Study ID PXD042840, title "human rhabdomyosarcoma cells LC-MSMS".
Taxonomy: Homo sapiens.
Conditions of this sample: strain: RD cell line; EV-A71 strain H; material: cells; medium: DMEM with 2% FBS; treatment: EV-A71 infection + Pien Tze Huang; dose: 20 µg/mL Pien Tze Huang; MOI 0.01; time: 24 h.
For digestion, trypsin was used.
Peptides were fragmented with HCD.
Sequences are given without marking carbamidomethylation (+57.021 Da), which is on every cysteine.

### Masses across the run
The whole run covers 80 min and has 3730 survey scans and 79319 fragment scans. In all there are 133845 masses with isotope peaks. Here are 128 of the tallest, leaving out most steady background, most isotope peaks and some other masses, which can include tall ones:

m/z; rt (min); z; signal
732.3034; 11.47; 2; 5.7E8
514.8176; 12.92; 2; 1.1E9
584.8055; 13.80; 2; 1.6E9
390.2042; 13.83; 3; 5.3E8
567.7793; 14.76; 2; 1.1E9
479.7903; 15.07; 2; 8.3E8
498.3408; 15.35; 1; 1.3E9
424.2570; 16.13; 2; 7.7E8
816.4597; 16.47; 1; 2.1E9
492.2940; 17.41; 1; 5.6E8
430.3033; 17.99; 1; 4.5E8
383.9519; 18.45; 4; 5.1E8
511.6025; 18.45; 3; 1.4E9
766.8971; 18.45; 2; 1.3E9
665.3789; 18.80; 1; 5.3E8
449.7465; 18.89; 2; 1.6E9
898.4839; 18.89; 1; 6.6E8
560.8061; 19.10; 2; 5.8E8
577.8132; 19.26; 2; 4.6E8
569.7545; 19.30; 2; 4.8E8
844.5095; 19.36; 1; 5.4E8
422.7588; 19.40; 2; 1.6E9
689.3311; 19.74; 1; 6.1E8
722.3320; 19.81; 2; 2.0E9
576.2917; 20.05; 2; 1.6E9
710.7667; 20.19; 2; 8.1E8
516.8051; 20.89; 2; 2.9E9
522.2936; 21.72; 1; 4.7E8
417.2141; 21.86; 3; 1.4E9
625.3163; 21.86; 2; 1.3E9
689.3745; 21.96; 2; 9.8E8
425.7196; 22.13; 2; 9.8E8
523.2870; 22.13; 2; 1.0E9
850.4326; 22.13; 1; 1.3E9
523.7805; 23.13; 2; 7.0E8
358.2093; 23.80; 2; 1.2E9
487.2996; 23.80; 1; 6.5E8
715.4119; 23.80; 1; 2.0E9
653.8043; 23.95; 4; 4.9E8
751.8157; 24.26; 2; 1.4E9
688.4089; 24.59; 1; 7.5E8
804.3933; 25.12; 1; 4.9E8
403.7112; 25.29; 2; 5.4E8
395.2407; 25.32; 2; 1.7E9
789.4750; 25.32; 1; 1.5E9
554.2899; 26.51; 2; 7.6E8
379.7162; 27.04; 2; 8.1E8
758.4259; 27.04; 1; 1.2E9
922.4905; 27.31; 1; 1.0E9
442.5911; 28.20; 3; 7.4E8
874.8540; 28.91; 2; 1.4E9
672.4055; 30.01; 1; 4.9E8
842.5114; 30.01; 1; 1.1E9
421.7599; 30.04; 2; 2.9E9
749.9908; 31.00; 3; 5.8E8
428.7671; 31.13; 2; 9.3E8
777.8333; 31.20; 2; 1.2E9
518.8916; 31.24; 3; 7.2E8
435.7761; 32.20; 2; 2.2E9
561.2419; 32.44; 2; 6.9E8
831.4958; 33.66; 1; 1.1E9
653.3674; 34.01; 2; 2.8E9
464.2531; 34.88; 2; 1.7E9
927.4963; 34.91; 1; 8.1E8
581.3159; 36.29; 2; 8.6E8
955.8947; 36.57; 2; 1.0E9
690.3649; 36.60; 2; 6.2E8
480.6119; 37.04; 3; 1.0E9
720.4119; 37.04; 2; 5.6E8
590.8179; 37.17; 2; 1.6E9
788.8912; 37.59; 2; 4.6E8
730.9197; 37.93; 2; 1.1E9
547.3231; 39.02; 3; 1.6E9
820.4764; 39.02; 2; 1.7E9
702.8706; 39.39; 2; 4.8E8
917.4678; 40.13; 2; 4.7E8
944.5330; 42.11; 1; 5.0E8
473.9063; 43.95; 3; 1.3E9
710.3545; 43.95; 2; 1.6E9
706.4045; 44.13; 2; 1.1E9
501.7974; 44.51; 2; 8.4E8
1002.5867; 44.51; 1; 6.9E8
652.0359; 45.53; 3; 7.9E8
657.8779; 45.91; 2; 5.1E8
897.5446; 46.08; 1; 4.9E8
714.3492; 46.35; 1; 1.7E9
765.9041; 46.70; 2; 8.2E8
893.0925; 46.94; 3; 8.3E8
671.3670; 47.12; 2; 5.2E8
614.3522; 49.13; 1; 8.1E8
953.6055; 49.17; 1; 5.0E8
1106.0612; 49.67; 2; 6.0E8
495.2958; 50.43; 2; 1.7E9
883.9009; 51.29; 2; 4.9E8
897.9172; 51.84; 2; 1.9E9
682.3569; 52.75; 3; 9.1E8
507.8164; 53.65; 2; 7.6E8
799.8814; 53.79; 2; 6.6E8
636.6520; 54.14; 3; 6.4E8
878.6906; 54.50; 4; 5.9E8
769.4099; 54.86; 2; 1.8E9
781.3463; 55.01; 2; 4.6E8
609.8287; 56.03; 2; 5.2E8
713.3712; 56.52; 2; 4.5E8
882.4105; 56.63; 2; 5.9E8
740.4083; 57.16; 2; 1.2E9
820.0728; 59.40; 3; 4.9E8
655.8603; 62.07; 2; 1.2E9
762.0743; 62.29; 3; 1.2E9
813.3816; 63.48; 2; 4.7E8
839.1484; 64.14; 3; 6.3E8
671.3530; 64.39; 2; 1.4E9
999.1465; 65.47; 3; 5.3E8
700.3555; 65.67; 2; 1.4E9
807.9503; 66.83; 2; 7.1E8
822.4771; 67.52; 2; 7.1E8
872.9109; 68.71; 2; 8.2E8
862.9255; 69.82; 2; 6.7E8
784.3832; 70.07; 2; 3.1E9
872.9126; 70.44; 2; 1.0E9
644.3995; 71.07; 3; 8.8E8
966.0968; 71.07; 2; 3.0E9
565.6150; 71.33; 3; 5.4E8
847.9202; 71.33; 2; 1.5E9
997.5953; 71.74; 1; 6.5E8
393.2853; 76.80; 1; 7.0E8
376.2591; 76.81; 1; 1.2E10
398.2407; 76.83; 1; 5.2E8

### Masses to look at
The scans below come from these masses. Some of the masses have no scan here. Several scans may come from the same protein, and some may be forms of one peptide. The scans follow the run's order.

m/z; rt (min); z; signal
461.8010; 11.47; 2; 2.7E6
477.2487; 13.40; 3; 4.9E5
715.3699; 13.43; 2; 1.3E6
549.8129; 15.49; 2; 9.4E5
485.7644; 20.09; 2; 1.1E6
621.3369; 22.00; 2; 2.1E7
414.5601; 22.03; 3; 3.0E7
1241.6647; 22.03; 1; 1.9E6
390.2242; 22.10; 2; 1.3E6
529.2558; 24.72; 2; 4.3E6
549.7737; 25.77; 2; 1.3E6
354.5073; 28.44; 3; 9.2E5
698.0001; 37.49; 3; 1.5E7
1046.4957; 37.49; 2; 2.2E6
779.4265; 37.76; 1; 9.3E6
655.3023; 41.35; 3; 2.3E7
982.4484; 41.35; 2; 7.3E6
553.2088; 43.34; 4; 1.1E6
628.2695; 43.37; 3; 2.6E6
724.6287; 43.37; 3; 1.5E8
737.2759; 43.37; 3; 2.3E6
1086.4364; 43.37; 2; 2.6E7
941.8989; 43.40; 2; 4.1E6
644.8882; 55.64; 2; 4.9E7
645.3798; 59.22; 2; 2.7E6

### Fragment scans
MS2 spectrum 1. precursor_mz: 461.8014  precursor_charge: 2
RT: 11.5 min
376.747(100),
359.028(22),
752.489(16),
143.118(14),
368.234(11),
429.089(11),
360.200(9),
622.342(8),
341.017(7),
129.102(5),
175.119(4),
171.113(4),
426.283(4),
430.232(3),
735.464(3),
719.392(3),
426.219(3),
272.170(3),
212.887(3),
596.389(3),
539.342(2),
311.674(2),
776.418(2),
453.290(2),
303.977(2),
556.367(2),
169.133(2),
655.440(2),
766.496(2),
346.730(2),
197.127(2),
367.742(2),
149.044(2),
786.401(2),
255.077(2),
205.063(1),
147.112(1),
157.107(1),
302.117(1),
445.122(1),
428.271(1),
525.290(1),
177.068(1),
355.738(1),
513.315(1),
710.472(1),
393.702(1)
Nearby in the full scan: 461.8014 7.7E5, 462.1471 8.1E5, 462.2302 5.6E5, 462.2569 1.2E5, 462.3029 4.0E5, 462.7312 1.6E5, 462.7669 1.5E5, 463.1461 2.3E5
Interpreted peaks: 143.118 is a2, 157.107 is y1-18, 169.133 is VP-28 internal, 171.113 is b2, 175.119 is y1, 197.127 is VP internal, 272.170 is y2, 368.234 is y6-17^2, 376.747 is y6^2, 426.283 is y7^2, 428.271 is y3, 453.290 is p-17^2, 539.342 is y4-17, 556.367 is y4, 655.440 is y5, 735.464 is y6-17, 752.489 is y6
ID: AVPVKRPR
Assignment confidence: 0.99
Source protein: RNA-binding protein Raly (RALY, Q9UKM9)
Probable second peptide in the scan: M(ox)GPPVGGHR (2+), giving 205.063 is b2, 302.117 is b3, 426.219 is y4, 525.290 is y5, 622.342 is y6, 719.392 is y7, 776.418 is y8

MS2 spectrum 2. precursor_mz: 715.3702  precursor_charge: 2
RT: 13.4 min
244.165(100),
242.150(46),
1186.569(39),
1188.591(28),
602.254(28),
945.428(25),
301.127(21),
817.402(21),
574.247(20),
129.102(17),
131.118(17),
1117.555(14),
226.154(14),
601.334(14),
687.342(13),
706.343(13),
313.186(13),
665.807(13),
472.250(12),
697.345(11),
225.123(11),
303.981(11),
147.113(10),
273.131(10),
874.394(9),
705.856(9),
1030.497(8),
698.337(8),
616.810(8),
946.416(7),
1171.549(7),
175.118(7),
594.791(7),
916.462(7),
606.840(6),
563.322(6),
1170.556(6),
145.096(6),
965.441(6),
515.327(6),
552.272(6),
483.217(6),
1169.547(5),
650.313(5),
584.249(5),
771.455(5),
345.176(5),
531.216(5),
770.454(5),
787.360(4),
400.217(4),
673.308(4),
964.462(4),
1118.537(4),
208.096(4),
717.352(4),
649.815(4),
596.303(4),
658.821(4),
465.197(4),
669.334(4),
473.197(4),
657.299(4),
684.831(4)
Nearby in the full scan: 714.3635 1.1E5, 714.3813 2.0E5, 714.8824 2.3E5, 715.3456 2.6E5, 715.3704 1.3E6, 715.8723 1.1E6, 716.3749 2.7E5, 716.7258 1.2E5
Interpreted peaks: 129.102 is y1-18, 147.113 is y1, 225.123 is b2-17, 226.154 is y2-18, 242.150 is b2, 244.165 is y2, 313.186 is b3, 345.176 is TN(deam)K internal, 400.217 is b4, 473.197 is N(deam)KND internal, 594.791 is y11^2, 596.303 is b6-17, 601.334 is y5, 649.815 is y12-18^2, 650.313 is y12-17^2, 658.821 is y12^2, 697.345 is b7-17, 698.337 is y6-18, 817.402 is y7, 916.462 is y8, 1030.497 is y9, 1117.555 is y10, 1169.547 is b11-17, 1170.556 is y11-18, 1171.549 is y11-17, 1186.569 is b11, 1188.591 is y11
ID: LQASNVTN(deam)KNDPK
Assignment confidence: 0.95
Source protein: RNA-binding protein Raly (RALY, Q9UKM9)

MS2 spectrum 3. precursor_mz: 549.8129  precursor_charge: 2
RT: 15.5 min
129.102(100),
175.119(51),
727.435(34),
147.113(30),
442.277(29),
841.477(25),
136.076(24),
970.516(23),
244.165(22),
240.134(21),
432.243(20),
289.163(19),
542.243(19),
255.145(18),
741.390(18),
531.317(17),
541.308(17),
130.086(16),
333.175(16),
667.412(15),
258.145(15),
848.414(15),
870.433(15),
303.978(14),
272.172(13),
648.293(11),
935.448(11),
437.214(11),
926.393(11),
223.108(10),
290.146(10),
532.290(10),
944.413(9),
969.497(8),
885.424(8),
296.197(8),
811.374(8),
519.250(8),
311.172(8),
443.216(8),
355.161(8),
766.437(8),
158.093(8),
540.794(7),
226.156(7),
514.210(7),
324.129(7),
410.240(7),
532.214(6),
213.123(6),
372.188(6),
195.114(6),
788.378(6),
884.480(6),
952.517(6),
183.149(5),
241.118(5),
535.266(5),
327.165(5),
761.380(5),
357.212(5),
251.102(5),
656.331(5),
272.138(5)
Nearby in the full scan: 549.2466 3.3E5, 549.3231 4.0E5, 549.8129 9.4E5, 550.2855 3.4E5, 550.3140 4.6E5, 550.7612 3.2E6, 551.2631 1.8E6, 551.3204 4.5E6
Interpreted peaks: 129.102 is y1-18, 130.086 is y1-17, 147.113 is y1, 240.134 is b2-18, 241.118 is b2-17, 258.145 is b2, 296.197 is PVV internal, 311.172 is NPV internal, 333.175 is y3, 355.161 is b3-17, 372.188 is b3, 410.240 is NPVV internal, 432.243 is y4, 531.317 is y5, 541.308 is p-17^2, 727.435 is y7, 766.437 is b7, 841.477 is y8, 952.517 is b9, 970.516 is y9
ID: KENPVVVGEK
Assignment confidence: 0.99
Source protein: AN1-type zinc finger protein 6 (ZFAND6, Q6FIF0)

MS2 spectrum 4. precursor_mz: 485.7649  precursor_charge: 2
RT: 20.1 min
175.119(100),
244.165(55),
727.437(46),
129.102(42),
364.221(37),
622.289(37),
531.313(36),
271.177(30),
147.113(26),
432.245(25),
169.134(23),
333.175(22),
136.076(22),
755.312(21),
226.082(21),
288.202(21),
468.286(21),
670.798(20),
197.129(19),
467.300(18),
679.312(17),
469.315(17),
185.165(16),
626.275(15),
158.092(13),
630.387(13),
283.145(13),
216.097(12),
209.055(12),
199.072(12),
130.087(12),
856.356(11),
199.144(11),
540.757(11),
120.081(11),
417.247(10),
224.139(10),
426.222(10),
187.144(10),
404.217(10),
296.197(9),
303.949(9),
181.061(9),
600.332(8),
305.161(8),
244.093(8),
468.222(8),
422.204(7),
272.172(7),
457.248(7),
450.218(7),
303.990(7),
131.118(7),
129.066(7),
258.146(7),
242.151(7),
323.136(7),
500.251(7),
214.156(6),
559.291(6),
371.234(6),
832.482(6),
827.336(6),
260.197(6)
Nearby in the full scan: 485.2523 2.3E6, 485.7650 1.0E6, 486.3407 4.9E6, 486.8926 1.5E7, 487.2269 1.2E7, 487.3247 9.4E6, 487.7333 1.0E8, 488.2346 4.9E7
Against scan 3, the neutral mass is about 128.10 Da lighter. Recurring here: that scan's y1, y3, y4, y5 and y7. Moved by the same mass: that scan's b3 to 244.093 (b2 here).
Interpreted peaks: 129.102 is y1-18, 130.087 is y1-17, 147.113 is y1, 216.097 is a2, 226.082 is b2-18, 244.093 is b2, 258.146 is y2-18, 296.197 is PVV internal, 323.136 is b3-18, 333.175 is y3, 364.221 is y7^2, 422.204 is b4-18, 432.245 is y4, 531.313 is y5, 630.387 is y6, 727.437 is y7
ID: ENPVVVGEK
Assignment confidence: 0.99
Source protein: AN1-type zinc finger protein 6 (ZFAND6, Q6FIF0)

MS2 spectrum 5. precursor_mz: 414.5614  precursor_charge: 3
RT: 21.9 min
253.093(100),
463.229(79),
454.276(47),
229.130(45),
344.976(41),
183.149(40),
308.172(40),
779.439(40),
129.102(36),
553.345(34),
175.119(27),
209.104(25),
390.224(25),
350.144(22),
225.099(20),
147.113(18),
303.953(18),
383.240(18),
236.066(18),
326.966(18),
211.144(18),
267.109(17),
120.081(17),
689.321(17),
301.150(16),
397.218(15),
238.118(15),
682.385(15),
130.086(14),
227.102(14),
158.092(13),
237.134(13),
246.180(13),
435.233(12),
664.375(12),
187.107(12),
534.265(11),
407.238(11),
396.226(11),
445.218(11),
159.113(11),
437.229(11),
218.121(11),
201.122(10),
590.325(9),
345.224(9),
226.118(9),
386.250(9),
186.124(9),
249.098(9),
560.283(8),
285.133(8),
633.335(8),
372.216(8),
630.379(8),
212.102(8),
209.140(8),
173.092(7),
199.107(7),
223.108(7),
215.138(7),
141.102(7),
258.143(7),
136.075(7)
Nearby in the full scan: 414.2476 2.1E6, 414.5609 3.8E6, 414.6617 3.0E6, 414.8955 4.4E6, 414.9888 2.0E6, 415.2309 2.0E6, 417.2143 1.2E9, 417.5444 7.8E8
Interpreted peaks: 129.102 is y1-18, 130.086 is y1-17, 147.113 is y1, 183.149 is PL-28 internal, 199.107 is PE-28 internal, 209.104 is AH internal, 209.140 is HV-28 internal, 211.144 is PL internal, 225.099 is a2, 227.102 is PE internal, 237.134 is HV internal, 246.180 is y2, 253.093 is b2, 308.172 is VAH internal, 350.144 is b3, 383.240 is y3, 390.224 is y7^2, 407.238 is VAHV internal, 435.233 is a4, 445.218 is b4-18, 454.276 is y4, 463.229 is b4, 534.265 is PEVAH internal, 553.345 is y5, 560.283 is b5, 633.335 is PEVAHV internal, 664.375 is y6-18, 682.385 is y6, 689.321 is b6, 779.439 is y7
ID: DHPLPEVAHVK
Assignment confidence: 0.99
Source protein: Cytochrome c oxidase subunit 4 isoform 1, mitochondrial (COX4I1, P13073)

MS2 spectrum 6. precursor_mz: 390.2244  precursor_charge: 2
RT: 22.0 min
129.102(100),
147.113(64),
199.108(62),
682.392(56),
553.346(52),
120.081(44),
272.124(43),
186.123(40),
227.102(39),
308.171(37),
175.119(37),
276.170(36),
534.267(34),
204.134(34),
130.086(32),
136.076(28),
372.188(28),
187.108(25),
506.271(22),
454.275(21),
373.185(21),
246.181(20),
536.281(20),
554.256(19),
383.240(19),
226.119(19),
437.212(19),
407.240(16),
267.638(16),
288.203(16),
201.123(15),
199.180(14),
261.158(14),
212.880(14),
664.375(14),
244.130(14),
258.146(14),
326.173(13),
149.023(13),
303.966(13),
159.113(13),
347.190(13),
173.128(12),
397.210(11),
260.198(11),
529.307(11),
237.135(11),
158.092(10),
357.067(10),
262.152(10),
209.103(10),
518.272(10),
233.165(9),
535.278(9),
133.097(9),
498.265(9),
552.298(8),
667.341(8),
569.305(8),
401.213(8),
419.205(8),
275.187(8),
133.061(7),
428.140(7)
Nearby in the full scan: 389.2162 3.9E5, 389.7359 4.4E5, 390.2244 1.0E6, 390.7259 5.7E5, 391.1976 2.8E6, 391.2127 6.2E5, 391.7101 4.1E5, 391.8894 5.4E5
Relative to scan 5, this peptide measures about 462.23 Da lighter. Shared peaks include scan 5's y1, y2, y3, y4, y5 and y6.
Interpreted peaks: 129.102 is y1-18, 130.086 is y1-17, 147.113 is y1, 199.108 is a2, 227.102 is b2, 246.181 is y2, 267.638 is b5^2, 308.171 is VAH internal, 326.173 is b3, 383.240 is y3, 397.210 is b4, 407.240 is VAHV internal, 437.212 is EVAH internal, 454.275 is y4, 506.271 is a5, 534.267 is b5, 553.346 is y5, 664.375 is y6-18, 682.392 is y6
ID: PEVAHVK
Assignment confidence: 0.99
Source protein: Cytochrome c oxidase subunit 4 isoform 1, mitochondrial (COX4I1, P13073)

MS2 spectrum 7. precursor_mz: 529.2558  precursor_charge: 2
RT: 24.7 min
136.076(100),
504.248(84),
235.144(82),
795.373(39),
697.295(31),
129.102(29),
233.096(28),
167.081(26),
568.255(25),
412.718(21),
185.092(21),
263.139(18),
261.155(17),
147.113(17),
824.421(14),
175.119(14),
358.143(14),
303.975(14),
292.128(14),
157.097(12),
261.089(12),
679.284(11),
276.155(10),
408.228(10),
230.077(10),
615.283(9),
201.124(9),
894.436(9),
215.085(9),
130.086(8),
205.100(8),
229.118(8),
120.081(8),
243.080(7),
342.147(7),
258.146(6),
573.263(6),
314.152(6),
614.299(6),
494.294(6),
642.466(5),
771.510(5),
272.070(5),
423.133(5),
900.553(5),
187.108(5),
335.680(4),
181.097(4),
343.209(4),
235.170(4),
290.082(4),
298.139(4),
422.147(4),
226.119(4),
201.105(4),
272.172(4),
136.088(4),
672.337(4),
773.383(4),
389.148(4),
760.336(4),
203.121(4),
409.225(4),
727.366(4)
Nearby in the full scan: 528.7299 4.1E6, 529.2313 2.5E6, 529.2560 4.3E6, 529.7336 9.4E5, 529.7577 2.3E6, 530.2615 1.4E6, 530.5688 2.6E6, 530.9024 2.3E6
Interpreted peaks: 129.102 is y1-18, 130.086 is y1-17, 136.076 is imm(Y), 147.113 is y1, 226.119 is QP internal, 233.096 is ME-28 internal, 235.144 is a2, 243.080 is ME-18 internal, 258.146 is y2-18, 261.089 is ME internal, 263.139 is b2, 276.155 is y2, 292.128 is YQ internal, 358.143 is PME internal, 504.248 is y4, 614.299 is y5-18, 615.283 is y5-17, 795.373 is y6, 894.436 is y7
ID: YVYQPMEK
Assignment confidence: 0.99
Source protein: Coatomer subunit delta (ARCN1, P48444)

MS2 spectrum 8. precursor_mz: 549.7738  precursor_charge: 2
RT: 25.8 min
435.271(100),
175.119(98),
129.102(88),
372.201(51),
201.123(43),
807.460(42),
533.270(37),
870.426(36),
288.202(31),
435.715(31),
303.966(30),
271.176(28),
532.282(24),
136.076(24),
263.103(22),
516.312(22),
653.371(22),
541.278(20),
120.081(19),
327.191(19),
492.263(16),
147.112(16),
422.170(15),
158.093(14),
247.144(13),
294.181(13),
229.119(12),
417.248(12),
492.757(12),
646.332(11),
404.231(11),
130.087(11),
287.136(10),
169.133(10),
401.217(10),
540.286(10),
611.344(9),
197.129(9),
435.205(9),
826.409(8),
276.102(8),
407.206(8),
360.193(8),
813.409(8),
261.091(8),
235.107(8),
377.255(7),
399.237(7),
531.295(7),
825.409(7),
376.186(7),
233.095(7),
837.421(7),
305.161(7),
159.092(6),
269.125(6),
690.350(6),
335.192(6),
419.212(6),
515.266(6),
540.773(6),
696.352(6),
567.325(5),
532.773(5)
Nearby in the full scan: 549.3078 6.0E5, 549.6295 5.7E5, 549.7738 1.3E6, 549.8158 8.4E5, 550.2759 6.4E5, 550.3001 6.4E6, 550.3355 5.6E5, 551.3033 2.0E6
Interpreted peaks: 158.093 is y1-17, 175.119 is y1, 201.123 is a2, 229.119 is b2, 271.176 is y2-17, 288.202 is y2, 327.191 is y5^2, 399.237 is y3-18, 407.206 is y6^2, 417.248 is y3, 435.715 is y7^2, 492.263 is y8^2, 516.312 is y4, 540.773 is p-18^2, 653.371 is y5, 813.409 is y6, 870.426 is y7
ID: DLGCHVELR
Assignment confidence: 0.99
Source protein: Armadillo repeat-containing protein 6 (ARMC6, Q6NXE6)

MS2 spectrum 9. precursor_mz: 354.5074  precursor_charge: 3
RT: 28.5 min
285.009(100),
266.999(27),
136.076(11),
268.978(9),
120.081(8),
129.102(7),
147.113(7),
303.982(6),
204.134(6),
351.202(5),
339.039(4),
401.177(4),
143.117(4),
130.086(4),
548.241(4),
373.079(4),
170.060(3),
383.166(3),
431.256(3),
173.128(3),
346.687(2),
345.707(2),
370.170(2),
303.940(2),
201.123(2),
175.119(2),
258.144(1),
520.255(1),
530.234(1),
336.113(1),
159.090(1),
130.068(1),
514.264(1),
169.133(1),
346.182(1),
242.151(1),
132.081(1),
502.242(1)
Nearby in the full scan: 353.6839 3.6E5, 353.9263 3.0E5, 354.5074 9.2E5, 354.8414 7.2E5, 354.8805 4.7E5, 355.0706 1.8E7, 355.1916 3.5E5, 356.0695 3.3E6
Interpreted peaks: 120.081 is imm(F), 129.102 is y1-18, 130.086 is y1-17, 136.076 is imm(Y), 147.113 is y1, 204.134 is y2, 351.202 is y3, 383.166 is b3-18, 401.177 is b3, 514.264 is y4, 530.234 is b4-18, 548.241 is b4
ID: ERDFYFGK
Assignment confidence: 0.95
Source protein: Microtubule-associated protein RP/EB family member 1 (MAPRE1, Q15691) (or a close relative)

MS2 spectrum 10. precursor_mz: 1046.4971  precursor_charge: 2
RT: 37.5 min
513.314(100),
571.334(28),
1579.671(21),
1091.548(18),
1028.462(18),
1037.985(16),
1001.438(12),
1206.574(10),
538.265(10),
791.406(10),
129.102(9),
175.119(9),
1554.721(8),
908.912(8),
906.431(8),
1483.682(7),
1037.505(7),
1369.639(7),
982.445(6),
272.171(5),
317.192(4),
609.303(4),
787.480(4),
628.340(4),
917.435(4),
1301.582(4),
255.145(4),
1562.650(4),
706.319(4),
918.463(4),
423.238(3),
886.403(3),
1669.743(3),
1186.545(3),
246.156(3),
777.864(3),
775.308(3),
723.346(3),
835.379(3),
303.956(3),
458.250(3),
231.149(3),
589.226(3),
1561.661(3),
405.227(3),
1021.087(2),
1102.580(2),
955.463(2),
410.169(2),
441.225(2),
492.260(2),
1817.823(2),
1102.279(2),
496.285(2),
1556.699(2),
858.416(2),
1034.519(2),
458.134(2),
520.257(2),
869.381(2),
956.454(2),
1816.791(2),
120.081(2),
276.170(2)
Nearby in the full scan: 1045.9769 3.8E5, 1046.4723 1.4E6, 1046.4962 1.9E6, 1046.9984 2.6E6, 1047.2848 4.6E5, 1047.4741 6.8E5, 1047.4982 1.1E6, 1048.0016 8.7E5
Interpreted peaks: 120.081 is imm(F), 175.119 is y1, 246.156 is y2, 276.170 is b2, 317.192 is y3, 405.227 is b3-18, 410.169 is FFD internal, 423.238 is b3, 496.285 is y5-17, 513.314 is y5, 520.257 is b4-18, 538.265 is b4, 609.303 is b5, 628.340 is y6, 706.319 is b6-17, 723.346 is b6, 777.864 is y14^2, 791.406 is y7, 835.379 is y15^2, 858.416 is a7, 869.381 is b7-17, 886.403 is b7, 906.431 is y8, 908.912 is y16^2, 982.445 is y17^2, 1001.438 is b8, 1034.519 is y9, 1037.985 is p-17^2, 1091.548 is y10, 1186.545 is b10, 1206.574 is y11, 1301.582 is b11, 1369.639 is y12, 1483.682 is y13, 1554.721 is y14, 1561.661 is b13-18, 1562.650 is b13-17, 1579.671 is b13, 1669.743 is y15
ID: KFFDANYDGKDYDPVAAR
Assignment confidence: 0.99
Source protein: Microtubule-associated protein RP/EB family member 1 (MAPRE1, Q15691)

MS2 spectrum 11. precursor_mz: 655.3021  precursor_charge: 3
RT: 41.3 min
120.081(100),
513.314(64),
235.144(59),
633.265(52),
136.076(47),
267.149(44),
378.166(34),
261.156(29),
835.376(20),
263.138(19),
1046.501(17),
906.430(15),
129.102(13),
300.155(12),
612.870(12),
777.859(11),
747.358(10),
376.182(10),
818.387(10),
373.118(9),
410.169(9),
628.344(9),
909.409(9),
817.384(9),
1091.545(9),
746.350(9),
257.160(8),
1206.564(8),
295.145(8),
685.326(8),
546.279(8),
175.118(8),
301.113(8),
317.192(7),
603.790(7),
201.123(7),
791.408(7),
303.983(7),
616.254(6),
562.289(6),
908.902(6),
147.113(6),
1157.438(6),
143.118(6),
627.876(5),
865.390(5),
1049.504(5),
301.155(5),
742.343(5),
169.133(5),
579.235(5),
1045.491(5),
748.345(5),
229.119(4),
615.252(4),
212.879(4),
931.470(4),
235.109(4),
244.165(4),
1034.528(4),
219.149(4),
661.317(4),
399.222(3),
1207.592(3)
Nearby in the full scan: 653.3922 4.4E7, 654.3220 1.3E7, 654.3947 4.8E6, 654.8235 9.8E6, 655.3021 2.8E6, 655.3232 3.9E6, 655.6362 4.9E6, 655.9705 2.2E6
Compared with scan 10, this peptide measures about 128.10 Da lighter. The peaks in common include scan 10's y7, y8, y9, y10, y11, y14^2, y15^2 and y16^2. Moved by the same mass: scan 10's b3 to 295.145 (b2 here), b4 to 410.169 (b3 here).
Interpreted peaks: 120.081 is imm(F), 136.076 is imm(Y), 175.118 is y1, 257.160 is y5^2, 267.149 is a2, 295.145 is b2, 301.113 is DAN internal, 317.192 is y3, 410.169 is b3, 513.314 is y5, 546.279 is y10^2, 603.790 is y11^2, 628.344 is y6, 685.326 is y12^2, 742.343 is y13^2, 777.859 is y14^2, 791.408 is y7, 835.376 is y15^2, 906.430 is y8, 908.902 is y16^2, 909.409 is y16^2 13C, 1034.528 is y9, 1091.545 is y10, 1206.564 is y11
ID: FFDANYDGKDYDPVAAR
Assignment confidence: 0.99
Source protein: Microtubule-associated protein RP/EB family member 1 (MAPRE1, Q15691)

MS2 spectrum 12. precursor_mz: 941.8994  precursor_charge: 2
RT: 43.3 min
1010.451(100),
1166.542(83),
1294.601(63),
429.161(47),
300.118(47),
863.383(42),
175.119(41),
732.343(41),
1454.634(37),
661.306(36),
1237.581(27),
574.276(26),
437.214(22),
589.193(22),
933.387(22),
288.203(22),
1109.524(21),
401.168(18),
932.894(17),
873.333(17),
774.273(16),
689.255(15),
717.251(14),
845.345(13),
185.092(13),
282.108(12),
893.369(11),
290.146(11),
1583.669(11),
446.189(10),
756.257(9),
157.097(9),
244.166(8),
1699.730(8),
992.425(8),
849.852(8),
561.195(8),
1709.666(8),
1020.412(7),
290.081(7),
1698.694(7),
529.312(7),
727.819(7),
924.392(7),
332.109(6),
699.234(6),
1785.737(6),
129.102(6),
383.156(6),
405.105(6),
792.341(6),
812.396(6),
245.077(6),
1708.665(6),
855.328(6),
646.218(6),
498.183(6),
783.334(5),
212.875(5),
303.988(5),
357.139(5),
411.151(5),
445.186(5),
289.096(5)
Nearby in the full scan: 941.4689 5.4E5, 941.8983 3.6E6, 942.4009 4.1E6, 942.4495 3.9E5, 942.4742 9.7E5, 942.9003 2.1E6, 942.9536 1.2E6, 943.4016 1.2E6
Interpreted peaks: 157.097 is a2, 175.119 is y1, 185.092 is b2, 245.077 is DE internal, 282.108 is b3-18, 289.096 is CGA internal, 290.081 is EC internal, 290.146 is y2, 300.118 is b3, 332.109 is SDE internal, 401.168 is a4, 405.105 is DEC internal, 411.151 is b4-18, 429.161 is b4, 437.214 is y3, 561.195 is a5, 574.276 is y4, 589.193 is b5, 646.218 is b6, 661.306 is y5, 689.255 is a7, 699.234 is b7-18, 717.251 is b7, 727.819 is y13^2, 732.343 is y6, 756.257 is b8-18, 774.273 is b8, 783.334 is y14-18^2, 792.341 is y14^2, 845.345 is a9, 849.852 is y15^2, 855.328 is b9-18, 863.383 is y7, 873.333 is b9, 893.369 is y16^2, 932.894 is p-18^2, 933.387 is p-17^2, 1010.451 is y8, 1020.412 is b10, 1109.524 is y9, 1166.542 is y10, 1237.581 is y11, 1294.601 is y12, 1454.634 is y13, 1583.669 is y14, 1698.694 is y15, 1708.665 is b16, 1709.666 is b16 13C, 1785.737 is y16
ID: PSDECGAGVFMASHFDR
Assignment confidence: 0.99
Source protein: Ubiquitin-ribosomal protein eS31 fusion protein (RPS27A, P62979)

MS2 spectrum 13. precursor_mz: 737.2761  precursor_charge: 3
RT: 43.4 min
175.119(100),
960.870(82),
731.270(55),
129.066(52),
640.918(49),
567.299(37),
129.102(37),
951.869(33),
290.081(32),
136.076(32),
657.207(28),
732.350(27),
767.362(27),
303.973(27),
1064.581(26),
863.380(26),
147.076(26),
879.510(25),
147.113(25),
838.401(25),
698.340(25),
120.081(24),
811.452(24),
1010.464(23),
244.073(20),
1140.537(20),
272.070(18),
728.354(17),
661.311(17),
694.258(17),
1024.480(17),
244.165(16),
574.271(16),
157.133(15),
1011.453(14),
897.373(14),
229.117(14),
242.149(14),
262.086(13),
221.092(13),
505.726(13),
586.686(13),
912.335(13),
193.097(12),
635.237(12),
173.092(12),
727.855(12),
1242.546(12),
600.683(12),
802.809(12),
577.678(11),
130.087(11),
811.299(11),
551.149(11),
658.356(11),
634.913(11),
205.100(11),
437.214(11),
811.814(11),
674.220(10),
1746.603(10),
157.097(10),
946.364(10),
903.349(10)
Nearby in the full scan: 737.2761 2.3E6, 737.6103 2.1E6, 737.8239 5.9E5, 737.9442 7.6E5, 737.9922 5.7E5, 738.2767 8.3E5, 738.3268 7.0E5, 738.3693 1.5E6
Relative to scan 12, the neutral mass is about 327.02 Da heavier. The two peak together, so the shorter may have broken off the longer in the ion source. Shared peaks include that scan's y1, y3, y4, y5, y6, y7 and y8.
Interpreted peaks: 120.081 is imm(F), 175.119 is y1, 262.086 is a2, 272.070 is b2-18, 290.081 is b2, 437.214 is y3, 505.726 is y8^2, 574.271 is y4, 640.918 is y17^3, 661.311 is y5, 694.258 is y18^3, 731.270 is p-18^3, 732.350 is y6, 802.809 is y14-17^2, 811.299 is y14^2, 863.380 is y7, 903.349 is y16-18^2, 912.335 is y16^2, 951.869 is y17-18^2, 960.870 is y17^2, 1010.464 is y8
ID: ECPSDECGAGVFMASHFDR and a calcium ion in place of two protons (+37.947 Da), position not fixed by the fragments
Assignment confidence: 0.90
Source protein: Ubiquitin-ribosomal protein eS31 fusion protein (RPS27A, P62979)

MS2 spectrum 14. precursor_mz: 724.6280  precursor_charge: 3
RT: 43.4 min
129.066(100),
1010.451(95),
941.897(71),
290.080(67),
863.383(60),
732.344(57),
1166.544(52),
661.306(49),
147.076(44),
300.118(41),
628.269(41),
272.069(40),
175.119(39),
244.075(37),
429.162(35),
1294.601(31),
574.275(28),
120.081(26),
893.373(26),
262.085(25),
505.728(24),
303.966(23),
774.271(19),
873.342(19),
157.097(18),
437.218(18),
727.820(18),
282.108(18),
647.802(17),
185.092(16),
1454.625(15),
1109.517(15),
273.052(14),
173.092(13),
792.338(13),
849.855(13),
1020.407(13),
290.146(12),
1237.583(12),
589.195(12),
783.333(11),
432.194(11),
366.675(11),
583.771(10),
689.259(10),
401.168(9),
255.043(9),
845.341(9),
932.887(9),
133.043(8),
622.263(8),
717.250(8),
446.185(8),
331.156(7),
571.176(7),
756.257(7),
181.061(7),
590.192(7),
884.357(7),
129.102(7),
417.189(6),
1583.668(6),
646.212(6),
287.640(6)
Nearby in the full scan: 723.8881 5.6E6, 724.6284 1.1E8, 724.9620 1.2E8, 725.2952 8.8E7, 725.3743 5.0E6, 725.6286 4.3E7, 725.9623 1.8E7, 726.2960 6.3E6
Against scan 13, this peptide measures about 37.94 Da lighter. The peaks in common include that scan's y1, y3, y4, y5, y6, y7, y8 and y8^2. Shifted by that mass, divided by the ion's charge: that scan's y14^2 to 792.338, y16^2 to 893.373, y17^2 to 941.897, y17^3 to 628.269.
Interpreted peaks: 120.081 is imm(F), 129.066 is GA internal, 129.102 is GV-28 internal, 133.043 is imm(C(cam)), 157.097 is GV internal, 175.119 is y1, 185.092 is PS internal, 262.085 is a2, 272.069 is b2-18, 282.108 is PSD-18 internal, 287.640 is y4^2, 290.080 is b2, 290.146 is y2, 300.118 is PSD internal, 331.156 is y5^2, 366.675 is y6^2, 429.162 is PSDE internal, 432.194 is y7^2, 437.218 is y3, 505.728 is y8^2, 571.176 is b5-18, 574.275 is y4, 583.771 is y10^2, 589.195 is b5, 628.269 is y17^3, 646.212 is PSDECG internal, 647.802 is y12^2, 661.306 is y5, 727.820 is y13^2, 732.344 is y6, 783.333 is y14-18^2, 792.338 is y14^2, 849.855 is y15^2, 863.383 is y7, 884.357 is y16-18^2, 893.373 is y16^2, 932.887 is y17-18^2, 941.897 is y17^2, 1010.451 is y8, 1109.517 is y9, 1166.544 is y10, 1237.583 is y11, 1294.601 is y12, 1454.625 is y13, 1583.668 is y14
ID: ECPSDECGAGVFMASHFDR
Assignment confidence: 0.99
Source protein: Ubiquitin-ribosomal protein eS31 fusion protein (RPS27A, P62979)

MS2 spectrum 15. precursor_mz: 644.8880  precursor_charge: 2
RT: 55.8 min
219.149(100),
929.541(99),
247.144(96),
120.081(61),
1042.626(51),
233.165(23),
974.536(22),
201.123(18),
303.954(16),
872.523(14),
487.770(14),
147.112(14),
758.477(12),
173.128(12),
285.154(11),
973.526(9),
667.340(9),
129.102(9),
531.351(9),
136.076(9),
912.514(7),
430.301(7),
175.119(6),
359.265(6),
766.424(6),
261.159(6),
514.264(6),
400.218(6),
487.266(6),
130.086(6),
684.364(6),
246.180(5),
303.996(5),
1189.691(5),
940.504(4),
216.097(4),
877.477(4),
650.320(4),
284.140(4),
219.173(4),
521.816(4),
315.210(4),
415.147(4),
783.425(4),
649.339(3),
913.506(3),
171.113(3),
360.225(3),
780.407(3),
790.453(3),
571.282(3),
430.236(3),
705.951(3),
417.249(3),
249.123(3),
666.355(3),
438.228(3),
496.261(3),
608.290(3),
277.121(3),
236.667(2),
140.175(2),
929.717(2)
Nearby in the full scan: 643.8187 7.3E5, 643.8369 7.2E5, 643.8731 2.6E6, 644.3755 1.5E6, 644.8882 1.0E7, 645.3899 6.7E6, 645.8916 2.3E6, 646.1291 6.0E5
Interpreted peaks: 120.081 is imm(F), 129.102 is y1-18, 130.086 is y1-17, 147.112 is y1, 171.113 is IG internal, 216.097 is NT internal, 219.149 is a2, 233.165 is FI-28 internal, 246.180 is y2, 247.144 is b2, 261.159 is FI internal, 285.154 is IGN internal, 359.265 is y3, 360.225 is b3, 400.218 is LNTA internal, 417.249 is b4, 430.301 is y4, 514.264 is b5-17, 521.816 is y10^2, 531.351 is y5, 758.477 is y7, 872.523 is y8, 912.514 is y9-17, 929.541 is y9, 1042.626 is y10, 1189.691 is y11
ID: VFIGNLNTALVK
Assignment confidence: 0.85
Competing matches: VFIGNLNTAIVK 0.15
Leucine and isoleucine cannot be told apart here.
Source protein: RNA-binding protein Raly (RALY, Q9UKM9) (or a close relative)

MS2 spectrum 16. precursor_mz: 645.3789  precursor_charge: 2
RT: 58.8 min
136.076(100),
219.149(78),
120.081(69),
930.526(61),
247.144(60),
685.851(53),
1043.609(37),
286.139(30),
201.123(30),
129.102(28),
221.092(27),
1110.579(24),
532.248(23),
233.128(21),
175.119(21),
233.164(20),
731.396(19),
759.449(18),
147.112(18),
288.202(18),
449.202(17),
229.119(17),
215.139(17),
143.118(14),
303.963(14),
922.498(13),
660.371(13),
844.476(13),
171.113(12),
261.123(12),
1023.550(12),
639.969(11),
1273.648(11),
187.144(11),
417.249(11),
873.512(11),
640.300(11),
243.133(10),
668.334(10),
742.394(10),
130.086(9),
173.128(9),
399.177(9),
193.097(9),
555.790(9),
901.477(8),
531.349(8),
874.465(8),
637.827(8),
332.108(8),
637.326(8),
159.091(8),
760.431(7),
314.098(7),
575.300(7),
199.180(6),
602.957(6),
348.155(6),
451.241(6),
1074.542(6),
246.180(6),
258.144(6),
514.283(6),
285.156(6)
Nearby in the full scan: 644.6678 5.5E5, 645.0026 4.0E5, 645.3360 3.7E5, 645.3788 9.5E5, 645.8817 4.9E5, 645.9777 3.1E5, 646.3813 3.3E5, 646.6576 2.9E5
Relative to scan 15, this peptide measures about 0.98 Da heavier. The peaks in common include scan 15's b2, b4, y1, y2 and y5. Shifted by that mass: scan 15's y9 to 930.526, y10 to 1043.609.
Interpreted peaks: 120.081 is imm(F), 129.102 is y1-18, 130.086 is y1-17, 147.112 is y1, 219.149 is a2, 246.180 is y2, 247.144 is b2, 285.156 is IGN internal, 417.249 is b4, 531.349 is y5, 930.526 is y9, 1043.609 is y10
ID: VFIGNLN(deam)TALVK
Assignment confidence: 0.65
Competing matches: VFIGNLN(deam)TAIVK 0.25
Leucine and isoleucine cannot be told apart here.
Source protein: RNA-binding protein Raly (RALY, Q9UKM9) (or a close relative)

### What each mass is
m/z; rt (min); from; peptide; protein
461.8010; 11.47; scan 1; AVPVKRPR; RALY
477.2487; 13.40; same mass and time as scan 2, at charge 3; LQASNVTN(deam)KNDPK; RALY
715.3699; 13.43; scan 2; LQASNVTN(deam)KNDPK; RALY
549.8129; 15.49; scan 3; KENPVVVGEK; ZFAND6
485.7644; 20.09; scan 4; ENPVVVGEK; ZFAND6
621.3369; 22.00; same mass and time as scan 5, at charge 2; DHPLPEVAHVK; COX4I1
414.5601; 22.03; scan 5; DHPLPEVAHVK; COX4I1
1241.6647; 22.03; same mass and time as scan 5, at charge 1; DHPLPEVAHVK; COX4I1
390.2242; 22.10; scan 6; PEVAHVK; COX4I1
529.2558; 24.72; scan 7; YVYQPMEK; ARCN1
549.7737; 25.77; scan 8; DLGCHVELR; ARMC6
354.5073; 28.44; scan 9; ERDFYFGK; MAPRE1 (or a close relative)
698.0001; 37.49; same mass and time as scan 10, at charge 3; KFFDANYDGKDYDPVAAR; MAPRE1
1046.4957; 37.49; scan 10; KFFDANYDGKDYDPVAAR; MAPRE1
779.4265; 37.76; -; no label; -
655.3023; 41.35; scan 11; FFDANYDGKDYDPVAAR; MAPRE1
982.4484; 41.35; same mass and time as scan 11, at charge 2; FFDANYDGKDYDPVAAR; MAPRE1
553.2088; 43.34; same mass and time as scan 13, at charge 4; ECPSDECGAGVFMASHFDR with a calcium ion in place of two protons (+37.947 Da); the site is not settled; RPS27A
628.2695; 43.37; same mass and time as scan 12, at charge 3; PSDECGAGVFMASHFDR; RPS27A
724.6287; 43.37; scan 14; ECPSDECGAGVFMASHFDR; RPS27A
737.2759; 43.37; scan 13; ECPSDECGAGVFMASHFDR with a calcium ion in place of two protons (+37.947 Da); the site is not settled; RPS27A
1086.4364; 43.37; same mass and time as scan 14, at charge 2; ECPSDECGAGVFMASHFDR; RPS27A
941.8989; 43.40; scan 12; PSDECGAGVFMASHFDR; RPS27A
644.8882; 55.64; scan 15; VFIGNLNTALVK; RALY (or a close relative)
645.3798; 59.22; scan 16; VFIGNLN(deam)TALVK (I or L uncertain); RALY (or a close relative)

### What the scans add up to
- Scans 1, 2, 15 and 16: 3 peptides of RNA-binding protein Raly (RALY, Q9UKM9). These scans cover residues 5-17, 23-34 and 142-149 of its 306 residues. 1 of the peptides could also come from a close relative.
- Scans 3 and 4: 2 peptides of AN1-type zinc finger protein 6 (ZFAND6, Q6FIF0). These scans cover residues 195-204 of its 208 residues.
- Scans 5 and 6: 2 peptides of Cytochrome c oxidase subunit 4 isoform 1, mitochondrial (COX4I1, P13073). These scans cover residues 43-53 of its 169 residues.
- Scans 9, 10 and 11: 3 peptides of Microtubule-associated protein RP/EB family member 1 (MAPRE1, Q15691). These scans cover residues 113-130 and 213-220 of its 268 residues. 1 of the peptides could also come from a close relative.
- Scans 12, 13 and 14: 2 peptides of Ubiquitin-ribosomal protein eS31 fusion protein (RPS27A, P62979). These scans cover residues 120-138 of its 156 residues.